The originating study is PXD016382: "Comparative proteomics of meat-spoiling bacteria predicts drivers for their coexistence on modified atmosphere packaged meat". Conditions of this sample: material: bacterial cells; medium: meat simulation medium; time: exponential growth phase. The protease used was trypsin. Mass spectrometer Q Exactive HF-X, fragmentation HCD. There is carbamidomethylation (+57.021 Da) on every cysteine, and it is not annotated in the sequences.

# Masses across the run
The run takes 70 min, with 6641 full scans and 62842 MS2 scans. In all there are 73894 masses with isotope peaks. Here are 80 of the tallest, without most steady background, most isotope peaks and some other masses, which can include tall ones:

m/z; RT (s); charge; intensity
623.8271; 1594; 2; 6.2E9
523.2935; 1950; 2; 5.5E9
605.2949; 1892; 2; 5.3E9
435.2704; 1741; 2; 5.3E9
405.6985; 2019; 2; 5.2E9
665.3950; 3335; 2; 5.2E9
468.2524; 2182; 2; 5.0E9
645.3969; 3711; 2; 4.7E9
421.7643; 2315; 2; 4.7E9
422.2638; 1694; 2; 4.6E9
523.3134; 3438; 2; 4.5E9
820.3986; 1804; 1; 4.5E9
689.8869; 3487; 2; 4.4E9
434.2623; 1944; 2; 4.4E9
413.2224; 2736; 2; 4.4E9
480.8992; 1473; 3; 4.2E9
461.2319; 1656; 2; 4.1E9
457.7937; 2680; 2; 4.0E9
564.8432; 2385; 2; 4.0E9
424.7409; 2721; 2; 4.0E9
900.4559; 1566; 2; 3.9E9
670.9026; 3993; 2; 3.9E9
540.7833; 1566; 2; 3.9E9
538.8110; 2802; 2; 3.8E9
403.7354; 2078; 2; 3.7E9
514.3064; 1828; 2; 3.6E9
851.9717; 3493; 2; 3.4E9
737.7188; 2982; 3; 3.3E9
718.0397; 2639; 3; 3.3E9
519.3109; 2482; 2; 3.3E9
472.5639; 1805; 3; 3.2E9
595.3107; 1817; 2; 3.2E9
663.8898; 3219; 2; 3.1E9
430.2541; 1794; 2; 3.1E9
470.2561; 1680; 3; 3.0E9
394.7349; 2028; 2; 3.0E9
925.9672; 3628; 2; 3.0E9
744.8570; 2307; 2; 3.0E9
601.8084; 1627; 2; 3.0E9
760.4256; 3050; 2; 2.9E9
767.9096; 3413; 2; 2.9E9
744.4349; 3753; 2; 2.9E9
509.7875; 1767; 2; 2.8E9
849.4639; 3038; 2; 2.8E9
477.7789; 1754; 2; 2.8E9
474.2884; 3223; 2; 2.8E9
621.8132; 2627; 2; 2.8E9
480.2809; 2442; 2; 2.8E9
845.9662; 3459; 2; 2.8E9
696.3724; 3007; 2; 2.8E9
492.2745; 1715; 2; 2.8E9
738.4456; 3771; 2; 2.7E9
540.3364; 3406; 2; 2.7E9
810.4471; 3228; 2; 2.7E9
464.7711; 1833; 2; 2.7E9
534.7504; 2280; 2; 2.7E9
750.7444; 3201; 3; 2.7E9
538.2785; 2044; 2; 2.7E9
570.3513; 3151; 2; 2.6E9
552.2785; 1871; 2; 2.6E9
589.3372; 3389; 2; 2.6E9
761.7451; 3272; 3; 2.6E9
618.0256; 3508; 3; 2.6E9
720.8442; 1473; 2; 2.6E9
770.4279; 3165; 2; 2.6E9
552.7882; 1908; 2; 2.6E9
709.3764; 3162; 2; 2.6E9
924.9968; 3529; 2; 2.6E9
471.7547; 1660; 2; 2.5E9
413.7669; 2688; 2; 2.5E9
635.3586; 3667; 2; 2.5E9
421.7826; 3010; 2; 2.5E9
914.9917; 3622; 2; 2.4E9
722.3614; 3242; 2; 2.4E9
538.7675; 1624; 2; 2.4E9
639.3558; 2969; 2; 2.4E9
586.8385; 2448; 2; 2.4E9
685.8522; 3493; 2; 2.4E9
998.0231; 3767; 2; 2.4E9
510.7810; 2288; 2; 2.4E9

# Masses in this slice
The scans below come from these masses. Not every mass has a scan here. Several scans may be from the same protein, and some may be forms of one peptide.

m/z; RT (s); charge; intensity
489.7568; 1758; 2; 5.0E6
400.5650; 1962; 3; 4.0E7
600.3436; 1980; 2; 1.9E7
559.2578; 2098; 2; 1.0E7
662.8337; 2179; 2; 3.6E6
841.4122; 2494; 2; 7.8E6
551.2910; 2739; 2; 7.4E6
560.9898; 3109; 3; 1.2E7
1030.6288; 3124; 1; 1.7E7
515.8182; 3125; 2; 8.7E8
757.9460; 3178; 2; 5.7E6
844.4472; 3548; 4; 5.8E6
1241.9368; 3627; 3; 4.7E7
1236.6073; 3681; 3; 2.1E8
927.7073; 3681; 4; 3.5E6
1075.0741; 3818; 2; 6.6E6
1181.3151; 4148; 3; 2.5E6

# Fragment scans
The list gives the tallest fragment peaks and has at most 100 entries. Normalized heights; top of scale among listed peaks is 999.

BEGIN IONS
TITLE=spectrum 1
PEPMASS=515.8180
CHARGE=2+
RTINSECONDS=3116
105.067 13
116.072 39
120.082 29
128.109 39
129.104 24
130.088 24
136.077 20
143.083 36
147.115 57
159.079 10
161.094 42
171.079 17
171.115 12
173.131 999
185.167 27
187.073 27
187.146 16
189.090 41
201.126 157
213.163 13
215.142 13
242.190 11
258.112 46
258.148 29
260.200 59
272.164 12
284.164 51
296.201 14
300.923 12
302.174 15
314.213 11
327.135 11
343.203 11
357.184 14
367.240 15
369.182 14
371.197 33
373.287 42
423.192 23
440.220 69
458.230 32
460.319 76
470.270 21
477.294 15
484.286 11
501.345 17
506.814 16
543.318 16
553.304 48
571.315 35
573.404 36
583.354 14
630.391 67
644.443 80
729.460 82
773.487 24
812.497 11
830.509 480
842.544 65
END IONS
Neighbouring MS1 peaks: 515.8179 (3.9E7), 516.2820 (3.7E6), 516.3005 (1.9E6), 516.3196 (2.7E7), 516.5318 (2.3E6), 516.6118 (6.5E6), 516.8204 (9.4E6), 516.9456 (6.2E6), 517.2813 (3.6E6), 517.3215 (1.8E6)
Peptide call: SIGEAISILK - 99%
Source protein: Large ribosomal subunit protein uL22 (rplV, A0AAW9JRS0)
Fragment matches: a2 173.131, y8 830.509, b2 201.126, y6 644.443, y4 460.319, b5-H2O 440.220, y2 260.200, y1 147.115, b6-H2O 553.304, GEA internal 258.112, y3 373.287, y5 573.404, b6 571.315, IGEA internal 371.197, b5 458.230, b3 258.148, GE internal 187.073, y1-NH3 130.088, y1-H2O 129.104, y7 773.487, a6 543.318, p-H2O++ 506.814, b4-H2O 369.182, IG internal 171.115, AIS internal 272.164, y2-H2O 242.190, y6-NH3++ 314.213, y8-H2O 812.497, GE-CO internal 159.079

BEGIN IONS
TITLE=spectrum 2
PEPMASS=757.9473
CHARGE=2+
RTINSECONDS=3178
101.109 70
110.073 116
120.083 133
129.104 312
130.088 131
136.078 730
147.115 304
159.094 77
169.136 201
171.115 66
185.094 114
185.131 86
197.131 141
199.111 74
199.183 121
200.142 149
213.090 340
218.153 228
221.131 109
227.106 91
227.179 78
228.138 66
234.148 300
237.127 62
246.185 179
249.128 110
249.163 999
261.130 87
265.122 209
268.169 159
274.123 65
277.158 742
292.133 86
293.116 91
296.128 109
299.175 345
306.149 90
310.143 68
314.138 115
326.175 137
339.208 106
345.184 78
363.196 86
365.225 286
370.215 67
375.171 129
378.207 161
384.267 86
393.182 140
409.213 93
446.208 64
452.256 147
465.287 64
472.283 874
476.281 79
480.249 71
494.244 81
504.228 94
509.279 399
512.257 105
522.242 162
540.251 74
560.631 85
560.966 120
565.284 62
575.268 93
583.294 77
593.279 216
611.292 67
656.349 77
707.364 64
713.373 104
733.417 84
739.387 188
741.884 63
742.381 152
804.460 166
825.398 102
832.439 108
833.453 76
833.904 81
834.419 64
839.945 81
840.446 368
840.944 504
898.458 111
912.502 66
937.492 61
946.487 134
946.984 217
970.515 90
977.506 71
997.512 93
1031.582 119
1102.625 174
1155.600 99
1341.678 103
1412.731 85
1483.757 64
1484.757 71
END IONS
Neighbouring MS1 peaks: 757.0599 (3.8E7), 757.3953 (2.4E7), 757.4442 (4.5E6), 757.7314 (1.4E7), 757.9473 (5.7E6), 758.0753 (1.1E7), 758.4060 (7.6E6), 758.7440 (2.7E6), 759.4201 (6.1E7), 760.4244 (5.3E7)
Peptide call: IANIANLAAESSIVK via the M+1 peak - 90%
Source protein: histidine kinase (RAK27_14205, A0AAW9K1T1)
Fragment matches: b3 299.175, y1-H2O 129.104, y1 147.115, y2 246.185, y11 1102.625, y8 804.460, y1-NH3 130.088, y10 1031.582, b2 185.131, y7 733.417, immonium K 101.109, b5-H2O 465.287

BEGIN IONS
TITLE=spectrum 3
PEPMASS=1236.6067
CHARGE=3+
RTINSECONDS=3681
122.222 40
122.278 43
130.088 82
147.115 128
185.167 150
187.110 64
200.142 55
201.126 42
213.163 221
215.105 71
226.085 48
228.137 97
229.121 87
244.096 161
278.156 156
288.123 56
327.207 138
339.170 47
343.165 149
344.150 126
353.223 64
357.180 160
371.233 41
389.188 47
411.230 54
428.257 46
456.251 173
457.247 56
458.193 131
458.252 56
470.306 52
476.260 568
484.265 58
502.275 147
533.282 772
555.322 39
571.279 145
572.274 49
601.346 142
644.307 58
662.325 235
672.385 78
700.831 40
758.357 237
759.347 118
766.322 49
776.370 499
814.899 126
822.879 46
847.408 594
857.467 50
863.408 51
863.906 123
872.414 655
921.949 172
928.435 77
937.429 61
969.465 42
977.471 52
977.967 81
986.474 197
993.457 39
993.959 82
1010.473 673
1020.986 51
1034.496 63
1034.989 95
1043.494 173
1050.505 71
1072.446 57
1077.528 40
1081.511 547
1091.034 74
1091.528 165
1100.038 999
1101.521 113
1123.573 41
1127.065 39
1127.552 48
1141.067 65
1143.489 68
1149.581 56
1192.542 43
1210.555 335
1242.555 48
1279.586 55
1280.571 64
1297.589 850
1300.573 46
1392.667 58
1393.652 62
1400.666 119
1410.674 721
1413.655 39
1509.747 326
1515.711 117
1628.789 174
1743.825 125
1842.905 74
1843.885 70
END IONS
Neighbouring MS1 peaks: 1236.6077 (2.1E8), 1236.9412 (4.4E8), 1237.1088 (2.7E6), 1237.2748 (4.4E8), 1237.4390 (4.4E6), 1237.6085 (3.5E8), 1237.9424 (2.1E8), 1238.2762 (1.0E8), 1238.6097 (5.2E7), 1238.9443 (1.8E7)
Peptide call: VLMSAVANAEHNYDLDVENLVISEAYANEGPTMK - 99%
Source protein: Large ribosomal subunit protein uL22 (rplV, A0AAW9JRS0)
Fragment matches: b20++ 1100.038, y12 1297.589, y5 533.282, y13 1410.674, y9 1010.473, b16++ 872.414, y8 847.408, y4 476.260, y10 1081.511, y7 776.370, y11 1210.555, y14 1509.747, b14++ 758.357, y6 662.325, b2 213.163, b18++ 986.474, b15 1628.789, VENL internal 456.251, b19++ 1043.494, b17++ 921.949, b20-NH3++ 1091.528, EN internal 244.096, ENL internal 357.180, y2 278.156, a2 185.167, VEN internal 343.165, b5 502.275, b6 601.346, NLV internal 327.207, DVEN internal 458.193, y1 147.115, b15++ 814.899, DLD internal 344.150, b16 1743.825, b16-NH3++ 863.906, y7-NH3 759.347, b14 1515.711, NL internal 228.137, b19-NH3++ 1034.989, DL internal 229.121, y1-NH3 130.088, b18-NH3++ 977.967, b7 672.385, b20-H2O++ 1091.034, b17 1842.905, DV internal 215.105, b21-NH3++ 1141.067, DV-CO internal 187.110, y12-NH3 1280.571, b19-H2O++ 1034.496, y13-NH3 1393.652, b5-H2O 484.265, y13-H2O 1392.667, b21++ 1149.581, SEA internal 288.123, y4-H2O 458.252, y12-H2O 1279.586, NL-CO internal 200.142, b18-H2O++ 977.471, b16-H2O++ 863.408, b9 857.467, EN-H2O internal 226.085, MSAV internal 389.188, ENL-H2O internal 339.170, y11-H2O 1192.542, IS internal 201.126, b11 1123.573

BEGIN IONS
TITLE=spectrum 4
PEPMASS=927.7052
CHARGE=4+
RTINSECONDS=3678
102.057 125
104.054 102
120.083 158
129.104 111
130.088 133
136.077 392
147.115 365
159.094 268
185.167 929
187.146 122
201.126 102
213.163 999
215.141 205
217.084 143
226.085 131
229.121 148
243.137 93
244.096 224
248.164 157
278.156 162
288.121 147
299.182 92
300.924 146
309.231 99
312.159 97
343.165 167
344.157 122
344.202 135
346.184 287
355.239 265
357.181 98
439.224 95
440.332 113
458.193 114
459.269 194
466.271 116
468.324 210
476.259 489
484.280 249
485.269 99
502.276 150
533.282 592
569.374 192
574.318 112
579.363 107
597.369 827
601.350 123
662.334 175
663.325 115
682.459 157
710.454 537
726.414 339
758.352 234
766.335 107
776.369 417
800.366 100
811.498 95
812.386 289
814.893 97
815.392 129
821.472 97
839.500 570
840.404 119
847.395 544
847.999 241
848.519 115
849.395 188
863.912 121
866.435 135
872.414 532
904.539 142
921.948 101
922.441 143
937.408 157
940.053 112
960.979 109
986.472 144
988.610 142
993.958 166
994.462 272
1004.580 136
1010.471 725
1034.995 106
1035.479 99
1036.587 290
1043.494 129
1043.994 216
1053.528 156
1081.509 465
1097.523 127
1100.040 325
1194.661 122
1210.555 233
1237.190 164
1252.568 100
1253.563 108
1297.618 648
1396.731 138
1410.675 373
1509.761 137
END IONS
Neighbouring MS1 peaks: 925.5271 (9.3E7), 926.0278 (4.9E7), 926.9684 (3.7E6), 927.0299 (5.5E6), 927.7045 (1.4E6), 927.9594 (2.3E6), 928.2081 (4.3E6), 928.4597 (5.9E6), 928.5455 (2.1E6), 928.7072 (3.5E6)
The same neutral mass as scan 3, in a different charge state and at about the same time. The peaks in common include scan 3's y2, y4, y5, y7, y9, y10, y11 and y13.
Peptide call: VLMSAVANAEHNYDLDVENLVISEAYANEGPTMK - 99%
Source protein: Large ribosomal subunit protein uL22 (rplV, A0AAW9JRS0)
Fragment matches: b2 213.163, a2 185.167, y9 1010.471, y5 533.282, b16++ 872.414, y4 476.259, y10 1081.509, y7 776.369, immonium Y 136.077, y13 1410.675, y1 147.115, b20++ 1100.040, b14++ 758.352, y11 1210.555, b19++ 13C 1043.994, VEN internal 343.165, y2 278.156, b5 502.276, SEA internal 288.121, b18++ 986.472, b3 344.202, y1-NH3 130.088, b15++ 13C 815.392, b19++ 1043.494, immonium E 102.057, b6 601.350, DVEN internal 458.193, y1-H2O 129.104, immonium M 104.054, b17++ 921.948, ENL internal 357.181, b15++ 814.893

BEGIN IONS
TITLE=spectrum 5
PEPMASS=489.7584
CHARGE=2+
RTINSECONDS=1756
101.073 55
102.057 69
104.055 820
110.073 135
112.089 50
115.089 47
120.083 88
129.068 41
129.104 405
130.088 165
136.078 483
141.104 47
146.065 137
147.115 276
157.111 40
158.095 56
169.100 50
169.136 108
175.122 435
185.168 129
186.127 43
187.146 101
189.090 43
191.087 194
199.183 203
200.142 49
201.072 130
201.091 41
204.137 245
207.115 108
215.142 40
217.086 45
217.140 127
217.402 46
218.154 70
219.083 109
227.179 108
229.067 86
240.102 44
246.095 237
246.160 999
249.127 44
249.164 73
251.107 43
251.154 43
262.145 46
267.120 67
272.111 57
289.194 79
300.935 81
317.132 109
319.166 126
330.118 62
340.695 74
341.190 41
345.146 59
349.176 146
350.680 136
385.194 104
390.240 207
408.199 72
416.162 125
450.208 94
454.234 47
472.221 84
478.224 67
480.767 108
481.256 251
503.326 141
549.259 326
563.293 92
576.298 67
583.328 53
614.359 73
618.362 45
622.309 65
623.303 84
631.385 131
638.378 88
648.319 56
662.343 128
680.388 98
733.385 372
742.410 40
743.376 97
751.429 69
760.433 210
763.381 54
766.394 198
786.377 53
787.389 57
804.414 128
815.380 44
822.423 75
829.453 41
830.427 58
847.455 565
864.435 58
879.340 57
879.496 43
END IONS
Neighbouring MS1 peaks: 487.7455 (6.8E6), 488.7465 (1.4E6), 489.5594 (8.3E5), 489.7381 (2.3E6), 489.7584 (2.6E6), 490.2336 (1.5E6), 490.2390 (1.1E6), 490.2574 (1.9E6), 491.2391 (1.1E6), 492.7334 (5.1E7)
Peptide call: MSEQITAAK - 99%
Source protein: Large ribosomal subunit protein uL22 (rplV, A0AAW9JRS0)
Fragment matches: immonium M 104.055, y1-H2O 129.104, y1 147.115, y7 760.433, y4 390.240, a2 191.087, y1-NH3 130.088, y5 503.326, y6 631.385, b2-H2O 201.072, b2 219.083, y3 289.194, y6-NH3 614.359, y2 218.154, immonium E 102.057, b3-H2O 330.118, SEQ internal 345.146, immonium Q 101.073, y2-H2O 200.142, y8-H2O 829.453
Apparently also in the isolation window: MNALAESDK (2+), giving b2 246.095, y2 262.145, b3 317.132, y3 349.176, y4 478.224, y5 549.259, y6 662.343, y7 733.385

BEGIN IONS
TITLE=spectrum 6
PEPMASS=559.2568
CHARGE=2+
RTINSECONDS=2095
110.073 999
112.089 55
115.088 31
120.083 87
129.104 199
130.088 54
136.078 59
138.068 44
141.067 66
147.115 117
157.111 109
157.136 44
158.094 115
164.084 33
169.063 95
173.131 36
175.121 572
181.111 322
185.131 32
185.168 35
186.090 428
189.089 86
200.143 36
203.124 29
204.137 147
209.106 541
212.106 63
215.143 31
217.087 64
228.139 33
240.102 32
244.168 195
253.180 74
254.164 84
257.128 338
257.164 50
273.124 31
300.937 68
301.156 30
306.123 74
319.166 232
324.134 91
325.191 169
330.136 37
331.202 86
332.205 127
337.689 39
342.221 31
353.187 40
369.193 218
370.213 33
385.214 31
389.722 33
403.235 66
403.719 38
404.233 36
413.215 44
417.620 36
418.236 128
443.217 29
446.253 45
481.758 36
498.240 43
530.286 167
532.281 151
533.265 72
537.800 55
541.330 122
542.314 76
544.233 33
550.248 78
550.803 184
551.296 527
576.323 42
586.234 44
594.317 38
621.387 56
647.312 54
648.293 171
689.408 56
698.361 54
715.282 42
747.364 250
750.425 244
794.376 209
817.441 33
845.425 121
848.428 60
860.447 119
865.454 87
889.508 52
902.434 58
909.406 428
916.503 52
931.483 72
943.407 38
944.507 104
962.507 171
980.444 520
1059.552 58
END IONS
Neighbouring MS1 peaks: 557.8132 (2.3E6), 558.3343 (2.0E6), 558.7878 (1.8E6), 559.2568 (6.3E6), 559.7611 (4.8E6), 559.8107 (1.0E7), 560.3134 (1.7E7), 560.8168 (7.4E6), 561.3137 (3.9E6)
Peptide call: HADFDELDR - 99%
Source protein: N-acetylglucosamine-6-phosphate deacetylase (nagA, A0AAW9JMH8)
Fragment matches: immonium H 110.073, y1 175.121, b2 209.106, y8 980.444, y7 909.406, a2 181.111, y6 794.376, y4 532.281, y1-NH3 158.094, y1-H2O 157.111, b3 324.134, immonium F 120.083, p-H2O++ 550.248, b3-H2O 306.123, y3 403.235, immonium R-NH3 112.089, y5 647.312, b5 586.234, b6 715.282, y2-NH3 273.124

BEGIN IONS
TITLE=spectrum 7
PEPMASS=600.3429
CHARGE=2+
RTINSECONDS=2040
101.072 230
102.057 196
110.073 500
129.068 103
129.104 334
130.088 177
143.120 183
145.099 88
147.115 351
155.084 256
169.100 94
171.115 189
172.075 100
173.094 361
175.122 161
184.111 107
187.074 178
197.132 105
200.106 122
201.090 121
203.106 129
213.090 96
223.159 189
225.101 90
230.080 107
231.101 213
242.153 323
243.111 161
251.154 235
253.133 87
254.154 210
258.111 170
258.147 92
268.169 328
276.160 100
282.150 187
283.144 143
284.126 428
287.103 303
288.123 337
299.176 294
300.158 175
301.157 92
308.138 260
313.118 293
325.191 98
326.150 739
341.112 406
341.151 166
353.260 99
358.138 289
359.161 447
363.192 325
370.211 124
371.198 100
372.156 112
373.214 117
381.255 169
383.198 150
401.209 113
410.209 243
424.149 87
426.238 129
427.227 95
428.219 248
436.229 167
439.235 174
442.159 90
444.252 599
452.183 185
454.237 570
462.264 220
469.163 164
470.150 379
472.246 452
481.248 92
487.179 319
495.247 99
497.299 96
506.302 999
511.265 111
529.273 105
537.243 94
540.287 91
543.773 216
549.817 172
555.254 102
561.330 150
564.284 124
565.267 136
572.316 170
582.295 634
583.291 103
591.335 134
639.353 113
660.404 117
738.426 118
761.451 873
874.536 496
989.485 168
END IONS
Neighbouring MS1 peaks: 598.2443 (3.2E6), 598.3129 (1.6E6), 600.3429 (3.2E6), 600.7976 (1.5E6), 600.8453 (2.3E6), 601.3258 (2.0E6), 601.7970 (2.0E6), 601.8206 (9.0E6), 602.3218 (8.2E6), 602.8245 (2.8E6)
Peptide call: TSHITVVVSEK - 99%
Source protein: Large ribosomal subunit protein uL22 (rplV, A0AAW9JRS0)
Fragment matches: y9++ 506.302, y7 761.451, b3 326.150, y4-H2O 444.252, immonium H 110.073, y8 874.536, y1 147.115, y1-H2O 129.104, y3 363.192, b3-H2O 308.138, y4 462.264, immonium E 102.057, y1-NH3 130.088, b4 439.235, y10++ 549.817, y5 561.330, p-H2O++ 591.335, b7 738.426, y6 660.404, b6 639.353, y2 276.160, y9-H2O++ 497.299, y2-H2O 258.147, b5 540.287

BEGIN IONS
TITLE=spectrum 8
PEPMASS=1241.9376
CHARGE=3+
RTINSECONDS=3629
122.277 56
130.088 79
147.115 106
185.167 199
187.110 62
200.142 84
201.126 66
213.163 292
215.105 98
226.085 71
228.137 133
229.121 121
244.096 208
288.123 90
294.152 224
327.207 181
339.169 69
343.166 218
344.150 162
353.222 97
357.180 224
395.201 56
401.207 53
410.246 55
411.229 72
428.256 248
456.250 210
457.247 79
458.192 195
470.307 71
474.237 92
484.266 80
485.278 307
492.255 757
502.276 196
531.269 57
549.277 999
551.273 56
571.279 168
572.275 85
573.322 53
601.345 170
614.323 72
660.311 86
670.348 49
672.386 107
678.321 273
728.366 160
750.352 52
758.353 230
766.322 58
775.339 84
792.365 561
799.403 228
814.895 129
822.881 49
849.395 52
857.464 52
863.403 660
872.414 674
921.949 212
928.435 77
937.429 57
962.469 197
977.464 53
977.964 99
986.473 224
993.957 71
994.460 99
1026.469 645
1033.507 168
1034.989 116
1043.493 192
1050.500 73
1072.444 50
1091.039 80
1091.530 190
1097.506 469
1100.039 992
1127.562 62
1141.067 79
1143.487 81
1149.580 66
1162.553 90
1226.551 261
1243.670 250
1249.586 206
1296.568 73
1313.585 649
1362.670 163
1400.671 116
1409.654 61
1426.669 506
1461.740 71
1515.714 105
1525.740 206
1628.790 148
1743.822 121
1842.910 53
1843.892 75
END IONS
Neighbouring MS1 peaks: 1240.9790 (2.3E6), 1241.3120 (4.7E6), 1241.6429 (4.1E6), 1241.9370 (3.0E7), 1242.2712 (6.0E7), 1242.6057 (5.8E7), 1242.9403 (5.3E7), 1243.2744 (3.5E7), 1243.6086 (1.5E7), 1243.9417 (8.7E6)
Compared with scan 3, the neutral mass is about 15.99 Da heavier. Shared peaks include that scan's b16, b16++, b17++, b18++, b19++, b20++, b21++ and y1. Shifted by that mass: that scan's y2 to 294.152, y4 to 492.255, y5 to 549.277, y6 to 678.321, y7 to 792.365.
Peptide call: VLMSAVANAEHNYDLDVENLVISEAYANEGPTM(ox)K - 99%
Source protein: Large ribosomal subunit protein uL22 (rplV, A0AAW9JRS0)
Fragment matches: y5 549.277, b20++ 1100.039, y4 492.255, b16++ 872.414, y8 863.403, y12 1313.585, y9 1026.469, y7 792.365, y13 1426.669, y10 1097.506, y5-CH4SO 485.278, b2 213.163, y6 678.321, y11 1226.551, y4-CH4SO 428.256, b14++ 758.353, y8-CH4SO 799.403, ENL internal 357.180, b18++ 986.473, y2 294.152, VEN internal 343.166, b17++ 921.949, VENL internal 456.250, EN internal 244.096, y12-CH4SO 1249.586, y14 1525.740, a2 185.167, y9-CH4SO 962.469, b5 502.276, DVEN internal 458.192, b19++ 1043.493, b20-NH3++ 1091.530, NLV internal 327.207, b6 601.345, y10-CH4SO 1033.507, y13-CH4SO 1362.670, DLD internal 344.150, y7-CH4SO 728.366, b15 1628.790, NL internal 228.137, b15++ 814.895, DL internal 229.121, b16 1743.822, b19-NH3++ 1034.989, b13 1400.671, b7 672.386, y1 147.115, b14 1515.714, b18-NH3++ 977.964, DV internal 215.105, SEA internal 288.123, y11-CH4SO 1162.553, y6-H2O 660.311, NL-CO internal 200.142, y7-NH3 775.339, b20-H2O++ 1091.039, b5-H2O 484.266, y1-NH3 130.088, b21-NH3++ 1141.067, y12-NH3 1296.568, y6-CH4SO 614.323, EN-H2O internal 226.085, y14-CH4SO 1461.740, ENL-H2O internal 339.169, IS internal 201.126, b21++ 1149.580, DV-CO internal 187.110, y13-NH3 1409.654, y5-H2O 531.269, y3 395.201, ISEA internal 401.207, b18-H2O++ 977.464, b9 857.464

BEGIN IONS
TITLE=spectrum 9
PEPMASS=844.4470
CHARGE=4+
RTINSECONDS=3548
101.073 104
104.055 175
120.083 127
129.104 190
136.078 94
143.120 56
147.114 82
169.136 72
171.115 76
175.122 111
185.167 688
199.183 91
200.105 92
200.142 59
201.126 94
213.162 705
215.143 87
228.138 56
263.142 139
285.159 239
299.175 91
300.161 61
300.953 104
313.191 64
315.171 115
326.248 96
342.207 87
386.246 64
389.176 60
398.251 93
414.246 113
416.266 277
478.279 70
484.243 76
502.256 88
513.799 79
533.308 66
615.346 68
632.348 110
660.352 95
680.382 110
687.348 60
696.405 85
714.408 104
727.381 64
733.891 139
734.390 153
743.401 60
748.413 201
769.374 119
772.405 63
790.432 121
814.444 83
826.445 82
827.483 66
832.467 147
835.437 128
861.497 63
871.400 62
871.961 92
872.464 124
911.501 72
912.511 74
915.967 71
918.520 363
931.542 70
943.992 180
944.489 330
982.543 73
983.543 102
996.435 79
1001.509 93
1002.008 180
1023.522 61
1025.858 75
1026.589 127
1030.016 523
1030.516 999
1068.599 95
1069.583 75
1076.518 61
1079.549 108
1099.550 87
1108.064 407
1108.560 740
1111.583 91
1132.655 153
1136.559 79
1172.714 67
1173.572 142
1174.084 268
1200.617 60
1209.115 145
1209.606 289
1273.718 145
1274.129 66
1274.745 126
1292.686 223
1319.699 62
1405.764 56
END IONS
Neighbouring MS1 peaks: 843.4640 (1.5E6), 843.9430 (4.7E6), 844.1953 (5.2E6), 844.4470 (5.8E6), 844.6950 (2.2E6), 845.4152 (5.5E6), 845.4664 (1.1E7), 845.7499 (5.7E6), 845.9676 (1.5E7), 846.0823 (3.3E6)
Peptide call: IVLTTDALQAMGVGDGSYLFGGHHVTVTDGIAR via the M+3 peak - 99%
Source protein: N-acetylglucosamine-6-phosphate deacetylase (nagA, A0AAW9JMH8)
Fragment matches: y20++ 13C 1030.516, y22++ 13C 1108.560, b2 213.162, a2 185.167, y20++ 1030.016, y22++ 1108.064, y18++ 13C 944.489, y4 416.266, y23++ 13C 1174.084, y18++ 943.992, y19++ 13C 1002.008, immonium M 104.055, y14++ 13C 734.390, y8 832.467, y24++ 1209.115, y23++ 1173.572, y14++ 733.891, immonium F 120.083, b10 1026.589, y16++ 13C 872.464, y15++ 790.432, y1 175.122, y6 632.348, y21++ 1079.549, immonium Q 101.073, b7 714.408, b3 326.248, y10 1068.599, y13++ 660.352, immonium Y 136.078, y19++ 1001.509, y16++ 871.961, y22-NH3++ 1099.550, b7-H2O 696.405, y8-H2O 814.444, y9 931.542, ALQ internal 313.191, y13 1319.699, DAL internal 300.161, GGHH internal 389.176

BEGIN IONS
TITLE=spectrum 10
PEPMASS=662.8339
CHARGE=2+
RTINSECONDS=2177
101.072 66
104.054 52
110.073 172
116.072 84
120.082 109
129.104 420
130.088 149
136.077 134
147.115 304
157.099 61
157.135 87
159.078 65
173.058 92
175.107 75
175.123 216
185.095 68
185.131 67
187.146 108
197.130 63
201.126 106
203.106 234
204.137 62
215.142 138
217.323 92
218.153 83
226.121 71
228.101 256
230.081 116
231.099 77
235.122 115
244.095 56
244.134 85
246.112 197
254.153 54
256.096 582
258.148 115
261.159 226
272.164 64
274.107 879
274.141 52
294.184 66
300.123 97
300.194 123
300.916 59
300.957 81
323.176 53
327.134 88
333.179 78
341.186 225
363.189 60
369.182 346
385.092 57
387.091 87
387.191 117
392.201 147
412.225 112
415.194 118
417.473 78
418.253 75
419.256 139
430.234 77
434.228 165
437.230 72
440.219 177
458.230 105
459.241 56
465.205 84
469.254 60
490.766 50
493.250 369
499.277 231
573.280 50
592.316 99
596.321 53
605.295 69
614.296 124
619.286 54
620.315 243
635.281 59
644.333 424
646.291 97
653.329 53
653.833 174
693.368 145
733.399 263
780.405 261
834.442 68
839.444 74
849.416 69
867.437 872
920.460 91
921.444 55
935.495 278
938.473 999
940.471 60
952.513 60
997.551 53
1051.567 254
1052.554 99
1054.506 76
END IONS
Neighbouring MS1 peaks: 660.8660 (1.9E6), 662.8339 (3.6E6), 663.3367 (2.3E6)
Peptide call: DGTLASSTVTMNK - 99%
Source protein: N-acetylglucosamine-6-phosphate deacetylase (nagA, A0AAW9JMH8)
Fragment matches: y9 938.473, b3 274.107, y8 867.437, b3-H2O 256.096, y1-H2O 129.104, y4 493.250, b4-H2O 369.182, y1 147.115, y7 780.405, y10 1051.567, y2 261.159, a3 246.112, b5-H2O 440.219, p-H2O++ 653.833, y1-NH3 130.088, y3 392.201, y6 693.368, TL internal 215.142, b4 387.191, TL-CO internal 187.146, TV internal 201.126, b5 458.230, y5 592.316, b2 173.058, y9-H2O 920.460, LA-CO internal 157.135, y2-NH3 244.134, a5 430.234, y8-H2O 849.416, LA internal 185.131, GT internal 159.078, GTL internal 272.164, TL-H2O internal 197.130, y9-NH3 921.444, GTL-H2O internal 254.153, immonium M 104.054

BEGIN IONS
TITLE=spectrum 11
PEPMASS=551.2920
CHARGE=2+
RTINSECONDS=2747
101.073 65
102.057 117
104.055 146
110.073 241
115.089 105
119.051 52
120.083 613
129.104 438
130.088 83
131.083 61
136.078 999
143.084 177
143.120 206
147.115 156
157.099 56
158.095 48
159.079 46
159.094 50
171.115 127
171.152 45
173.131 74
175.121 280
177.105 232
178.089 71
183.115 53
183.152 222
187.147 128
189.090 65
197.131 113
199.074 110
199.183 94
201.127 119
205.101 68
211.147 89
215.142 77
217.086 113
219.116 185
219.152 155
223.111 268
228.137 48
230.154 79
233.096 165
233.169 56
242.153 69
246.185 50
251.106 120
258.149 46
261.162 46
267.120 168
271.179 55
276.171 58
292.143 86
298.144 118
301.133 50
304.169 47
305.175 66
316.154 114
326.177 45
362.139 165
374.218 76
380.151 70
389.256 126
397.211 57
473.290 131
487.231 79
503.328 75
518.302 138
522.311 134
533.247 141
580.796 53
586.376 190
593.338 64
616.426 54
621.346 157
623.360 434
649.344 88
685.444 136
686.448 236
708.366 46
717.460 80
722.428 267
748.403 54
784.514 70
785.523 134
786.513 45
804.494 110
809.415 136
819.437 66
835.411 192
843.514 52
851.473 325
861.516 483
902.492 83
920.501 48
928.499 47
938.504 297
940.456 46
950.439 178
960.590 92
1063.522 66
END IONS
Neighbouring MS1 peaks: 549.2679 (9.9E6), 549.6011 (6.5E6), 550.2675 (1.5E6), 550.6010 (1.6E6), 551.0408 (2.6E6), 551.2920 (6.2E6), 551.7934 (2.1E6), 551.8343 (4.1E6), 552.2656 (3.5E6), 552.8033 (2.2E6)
Peptide call: YSEVTSFIR - 99%
Source protein: histidine kinase (RAK27_14205, A0AAW9K1T1)
Fragment matches: immonium Y 136.078, immonium F 120.083, y5 623.360, y7 851.473, y8 938.504, y1 175.121, a2 223.111, y6 722.428, b2-H2O 233.096, b3-H2O 362.139, y4 522.311, b2 251.106, SEV-H2O internal 298.144, immonium E 102.057, SEV internal 316.154, b3 380.151, y2-NH3 271.179, y8-H2O 920.501, y1-NH3 158.095
Apparently also in the isolation window: AAVGSTLSGIVK (2+), giving b2 143.084, y1 147.115, b3 242.153, y2 246.185, y5 503.328, y7 717.460, y8 804.494, y9 861.516, y10 960.590

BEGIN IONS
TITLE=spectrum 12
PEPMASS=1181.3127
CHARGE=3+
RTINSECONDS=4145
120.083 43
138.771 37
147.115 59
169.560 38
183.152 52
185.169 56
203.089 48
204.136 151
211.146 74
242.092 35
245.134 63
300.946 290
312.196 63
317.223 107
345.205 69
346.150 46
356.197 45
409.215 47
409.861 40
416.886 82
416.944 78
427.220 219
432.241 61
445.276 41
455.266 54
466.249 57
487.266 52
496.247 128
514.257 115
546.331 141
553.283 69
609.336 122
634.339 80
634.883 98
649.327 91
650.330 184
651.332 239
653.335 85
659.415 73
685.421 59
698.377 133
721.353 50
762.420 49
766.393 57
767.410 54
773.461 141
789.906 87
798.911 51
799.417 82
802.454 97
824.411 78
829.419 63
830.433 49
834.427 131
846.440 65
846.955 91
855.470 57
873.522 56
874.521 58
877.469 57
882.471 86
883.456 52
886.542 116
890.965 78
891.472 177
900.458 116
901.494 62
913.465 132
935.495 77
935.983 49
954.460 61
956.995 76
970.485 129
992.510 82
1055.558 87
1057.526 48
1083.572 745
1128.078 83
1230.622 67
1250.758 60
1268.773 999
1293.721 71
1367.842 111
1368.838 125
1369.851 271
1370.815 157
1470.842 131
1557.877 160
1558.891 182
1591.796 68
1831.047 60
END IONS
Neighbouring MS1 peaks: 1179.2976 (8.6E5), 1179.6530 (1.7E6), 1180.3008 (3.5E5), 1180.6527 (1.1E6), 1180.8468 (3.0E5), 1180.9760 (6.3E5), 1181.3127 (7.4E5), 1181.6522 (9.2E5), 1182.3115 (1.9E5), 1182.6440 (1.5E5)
Peptide call: SLQHSVNFGIPLTDSIAMASTTPATILNLTQLGK via the M+2 peak - 99%
Source protein: N-acetylglucosamine-6-phosphate deacetylase (nagA, A0AAW9JMH8)
Fragment matches: y12 1268.773, b10 1083.572, PLTD internal 427.220, b17++ 13C 891.472, y2 204.136, y5 546.331, y7 773.461, b8 913.465, b9 970.485, y8 886.542, PLTDS internal 514.257, y3 317.223, y12++ 634.883, b16-NH3++ 846.955, b15-H2O++ 789.906, b17-NH3++ 882.471, b22-NH3++ 1128.078, b15++ 13C 799.417, b6-H2O 634.339, b17++ 890.965, y6 659.415, b12 1293.721, b5 553.283, b16-H2O++ 846.440, PLT internal 312.196, y18 1831.047, y12-H2O 1250.758, y1 147.115, y13++ 685.421, b7 766.393, b16++ 855.470, b4 466.249, b15++ 798.911, immonium F 120.083, y4 445.276

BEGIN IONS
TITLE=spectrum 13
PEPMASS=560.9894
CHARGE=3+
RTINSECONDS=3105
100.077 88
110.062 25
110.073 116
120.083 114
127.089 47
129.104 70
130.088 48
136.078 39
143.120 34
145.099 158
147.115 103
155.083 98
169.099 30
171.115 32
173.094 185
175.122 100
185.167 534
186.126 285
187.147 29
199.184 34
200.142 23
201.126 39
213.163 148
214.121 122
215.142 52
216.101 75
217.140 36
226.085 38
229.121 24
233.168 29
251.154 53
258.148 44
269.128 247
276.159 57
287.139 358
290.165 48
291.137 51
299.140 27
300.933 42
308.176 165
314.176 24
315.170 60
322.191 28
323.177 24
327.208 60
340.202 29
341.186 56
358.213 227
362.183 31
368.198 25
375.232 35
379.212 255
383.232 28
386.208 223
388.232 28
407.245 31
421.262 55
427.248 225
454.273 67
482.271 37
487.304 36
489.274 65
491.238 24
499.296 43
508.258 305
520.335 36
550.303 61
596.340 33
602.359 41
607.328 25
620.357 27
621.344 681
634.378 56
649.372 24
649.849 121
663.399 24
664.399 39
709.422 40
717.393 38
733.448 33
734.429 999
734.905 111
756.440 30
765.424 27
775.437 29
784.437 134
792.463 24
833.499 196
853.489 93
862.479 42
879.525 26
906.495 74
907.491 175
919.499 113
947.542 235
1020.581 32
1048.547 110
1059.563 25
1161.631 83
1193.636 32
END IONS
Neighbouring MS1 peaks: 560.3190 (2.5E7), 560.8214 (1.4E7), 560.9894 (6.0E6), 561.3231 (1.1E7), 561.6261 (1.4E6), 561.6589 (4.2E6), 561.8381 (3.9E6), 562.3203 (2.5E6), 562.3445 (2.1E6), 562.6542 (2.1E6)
Peptide call: IVGLHLEGPYLNVEK - 99%
Source protein: N-acetylglucosamine-6-phosphate deacetylase (nagA, A0AAW9JMH8)
Fragment matches: a2 185.167, GLH internal 308.176, b2 213.163, y14++ 784.437, y11++ 649.849, immonium H 110.073, y8 919.499, y13++ 734.905, y9 1048.547, y1 147.115, y10 1161.631, y1-H2O 129.104, y4 489.274, LNV internal 327.208, y2 276.159, GLHL internal 421.262, y1-NH3 130.088, y2-H2O 258.148, y7 862.479, y5 602.359, immonium Y 136.078, b5 520.335, y3 375.232, VGLH internal 407.245, y14-H2O++ 775.437, y6 765.424

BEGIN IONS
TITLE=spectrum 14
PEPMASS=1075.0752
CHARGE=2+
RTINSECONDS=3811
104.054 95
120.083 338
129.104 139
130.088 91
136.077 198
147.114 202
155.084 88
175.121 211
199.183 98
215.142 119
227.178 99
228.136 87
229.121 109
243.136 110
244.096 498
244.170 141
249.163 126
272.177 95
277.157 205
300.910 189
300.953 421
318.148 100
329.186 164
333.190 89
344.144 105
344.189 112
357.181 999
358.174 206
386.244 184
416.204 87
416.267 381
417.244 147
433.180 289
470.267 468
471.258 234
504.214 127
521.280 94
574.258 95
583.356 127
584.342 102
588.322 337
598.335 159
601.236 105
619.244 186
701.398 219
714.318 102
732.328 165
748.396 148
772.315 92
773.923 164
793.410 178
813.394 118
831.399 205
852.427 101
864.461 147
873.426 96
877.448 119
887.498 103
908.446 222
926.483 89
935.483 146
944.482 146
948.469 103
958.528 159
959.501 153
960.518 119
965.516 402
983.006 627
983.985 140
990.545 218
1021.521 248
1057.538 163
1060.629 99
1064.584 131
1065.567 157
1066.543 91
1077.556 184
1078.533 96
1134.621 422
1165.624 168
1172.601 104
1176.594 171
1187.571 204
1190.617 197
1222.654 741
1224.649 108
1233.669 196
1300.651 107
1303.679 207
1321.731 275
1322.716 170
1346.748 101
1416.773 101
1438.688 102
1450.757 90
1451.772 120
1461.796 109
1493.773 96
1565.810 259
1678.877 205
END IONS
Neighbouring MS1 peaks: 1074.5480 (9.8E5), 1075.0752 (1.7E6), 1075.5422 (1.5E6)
Peptide call: IAPGYDADLVLLDGEFDVVK - 90%
Source protein: N-acetylglucosamine-6-phosphate deacetylase (nagA, A0AAW9JMH8)
Fragment matches: y18++ 983.006, y10 1134.621, immonium F 120.083, y9 1021.521, y8 908.446, y1 147.114, immonium Y 136.077, y11 1233.669, y7 793.410, y1-H2O 129.104, y13 1461.796, y12 1346.748, y1-NH3 130.088, p-NH3++ 1066.543
Apparently also in the isolation window: NELLIDEVGTVTYIGDGIAR (2+), giving y1 175.121, b2 244.096, b3 357.181, y4 416.267, b4 470.267, y7 701.398, y8 864.461, y9 965.516, y10 1064.584, y11 1165.624, y12 1222.654, y14 1450.757, y16 1678.877

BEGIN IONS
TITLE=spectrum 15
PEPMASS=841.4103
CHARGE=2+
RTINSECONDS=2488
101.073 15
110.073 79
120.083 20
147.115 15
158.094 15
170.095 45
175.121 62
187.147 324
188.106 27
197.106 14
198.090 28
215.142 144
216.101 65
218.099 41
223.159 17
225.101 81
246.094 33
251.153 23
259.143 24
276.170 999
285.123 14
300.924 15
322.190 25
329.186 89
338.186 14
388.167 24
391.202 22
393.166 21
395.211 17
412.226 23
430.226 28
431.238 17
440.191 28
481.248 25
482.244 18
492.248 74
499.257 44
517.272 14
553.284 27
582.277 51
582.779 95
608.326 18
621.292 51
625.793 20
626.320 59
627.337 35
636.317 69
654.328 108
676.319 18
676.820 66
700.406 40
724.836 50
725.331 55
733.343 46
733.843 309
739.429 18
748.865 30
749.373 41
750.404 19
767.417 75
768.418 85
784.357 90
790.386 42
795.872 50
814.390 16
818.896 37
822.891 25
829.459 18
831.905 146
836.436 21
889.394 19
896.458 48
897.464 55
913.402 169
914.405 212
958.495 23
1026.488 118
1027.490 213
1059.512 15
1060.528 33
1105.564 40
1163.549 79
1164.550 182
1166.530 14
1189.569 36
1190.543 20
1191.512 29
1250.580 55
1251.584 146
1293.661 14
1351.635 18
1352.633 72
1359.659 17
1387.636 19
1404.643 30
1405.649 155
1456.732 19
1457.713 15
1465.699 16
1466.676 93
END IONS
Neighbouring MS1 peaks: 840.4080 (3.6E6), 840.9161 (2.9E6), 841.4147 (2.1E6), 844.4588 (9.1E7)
Peptide call: unassigned

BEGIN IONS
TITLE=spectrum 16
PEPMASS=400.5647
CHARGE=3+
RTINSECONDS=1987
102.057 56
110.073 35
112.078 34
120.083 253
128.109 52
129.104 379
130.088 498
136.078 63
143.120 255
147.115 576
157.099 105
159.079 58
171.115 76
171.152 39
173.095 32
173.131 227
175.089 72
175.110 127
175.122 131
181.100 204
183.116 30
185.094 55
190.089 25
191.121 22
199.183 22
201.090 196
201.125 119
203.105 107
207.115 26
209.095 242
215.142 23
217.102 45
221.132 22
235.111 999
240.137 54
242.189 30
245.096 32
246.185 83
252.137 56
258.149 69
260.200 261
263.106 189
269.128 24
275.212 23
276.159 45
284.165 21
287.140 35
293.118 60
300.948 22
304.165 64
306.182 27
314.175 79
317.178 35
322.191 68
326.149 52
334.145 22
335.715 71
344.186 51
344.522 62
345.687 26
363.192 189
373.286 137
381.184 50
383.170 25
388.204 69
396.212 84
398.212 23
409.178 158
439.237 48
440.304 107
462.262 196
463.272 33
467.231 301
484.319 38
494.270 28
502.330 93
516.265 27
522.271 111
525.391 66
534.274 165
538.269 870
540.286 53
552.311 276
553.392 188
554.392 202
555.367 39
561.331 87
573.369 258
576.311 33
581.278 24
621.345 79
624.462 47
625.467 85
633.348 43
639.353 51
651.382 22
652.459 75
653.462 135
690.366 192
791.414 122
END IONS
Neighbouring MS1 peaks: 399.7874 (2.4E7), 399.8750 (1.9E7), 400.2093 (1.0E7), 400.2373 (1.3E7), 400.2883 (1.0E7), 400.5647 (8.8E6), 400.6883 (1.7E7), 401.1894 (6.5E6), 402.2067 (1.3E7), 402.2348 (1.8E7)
The same neutral mass as scan 7, in a different charge state. Recurring here: that scan's b4, b5, b6, y1, y2, y3, y4 and y5.
Peptide call: TSHITVVVSEK - 99%
Source protein: Large ribosomal subunit protein uL22 (rplV, A0AAW9JRS0)
Fragment matches: y1 147.115, y1-NH3 130.088, y1-H2O 129.104, y4 462.262, y3 363.192, b5-H2O 522.271, y5 561.331, b6-H2O 621.345, y2-H2O 258.149, y6-NH3++ 322.191, immonium E 102.057, b5 540.286, b3 326.149, b6 639.353, b4 439.237, y2 276.159, immonium H 110.073, y3-H2O++ 173.095

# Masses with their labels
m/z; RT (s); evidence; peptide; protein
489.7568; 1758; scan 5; MSEQITAAK; rplV
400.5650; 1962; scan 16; TSHITVVVSEK; rplV
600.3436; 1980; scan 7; TSHITVVVSEK; rplV
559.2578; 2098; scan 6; HADFDELDR; nagA
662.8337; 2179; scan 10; DGTLASSTVTMNK; nagA
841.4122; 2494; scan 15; unassigned; -
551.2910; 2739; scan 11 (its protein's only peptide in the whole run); YSEVTSFIR; histidine kinase (A0AAW9K1T1) (rests on one peptide)
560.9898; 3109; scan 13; IVGLHLEGPYLNVEK; nagA
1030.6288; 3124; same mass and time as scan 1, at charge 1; SIGEAISILK; rplV
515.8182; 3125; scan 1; SIGEAISILK; rplV
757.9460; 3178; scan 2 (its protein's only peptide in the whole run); IANIANLAAESSIVK via the M+1 peak; histidine kinase (A0AAW9K1T1) (rests on one peptide)
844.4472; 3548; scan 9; IVLTTDALQAMGVGDGSYLFGGHHVTVTDGIAR via the M+3 peak; nagA
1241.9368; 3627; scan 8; VLMSAVANAEHNYDLDVENLVISEAYANEGPTM(ox)K; rplV
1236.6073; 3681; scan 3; VLMSAVANAEHNYDLDVENLVISEAYANEGPTMK; rplV
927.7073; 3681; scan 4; VLMSAVANAEHNYDLDVENLVISEAYANEGPTMK; rplV
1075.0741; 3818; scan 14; IAPGYDADLVLLDGEFDVVK; nagA
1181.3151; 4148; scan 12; SLQHSVNFGIPLTDSIAMASTTPATILNLTQLGK via the M+2 peak; nagA

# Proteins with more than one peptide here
- Scans 1, 3, 4, 5, 7, 8 and 16: 4 peptides of Large ribosomal subunit protein uL22 (rplV, A0AAW9JRS0). These scans cover residues 1-9, 33-42, 55-88 and 105-115 of its 118 residues.
- Scans 2 and 11: 2 peptides of histidine kinase (RAK27_14205, A0AAW9K1T1). These scans cover residues 59-73 and 371-379 of its 548 residues.
- Scans 6, 9, 10, 12, 13 and 14: 6 peptides of N-acetylglucosamine-6-phosphate deacetylase (nagA, A0AAW9JMH8). These scans cover residues 126-140, 151-159, 272-304 and 307-373 of its 384 residues.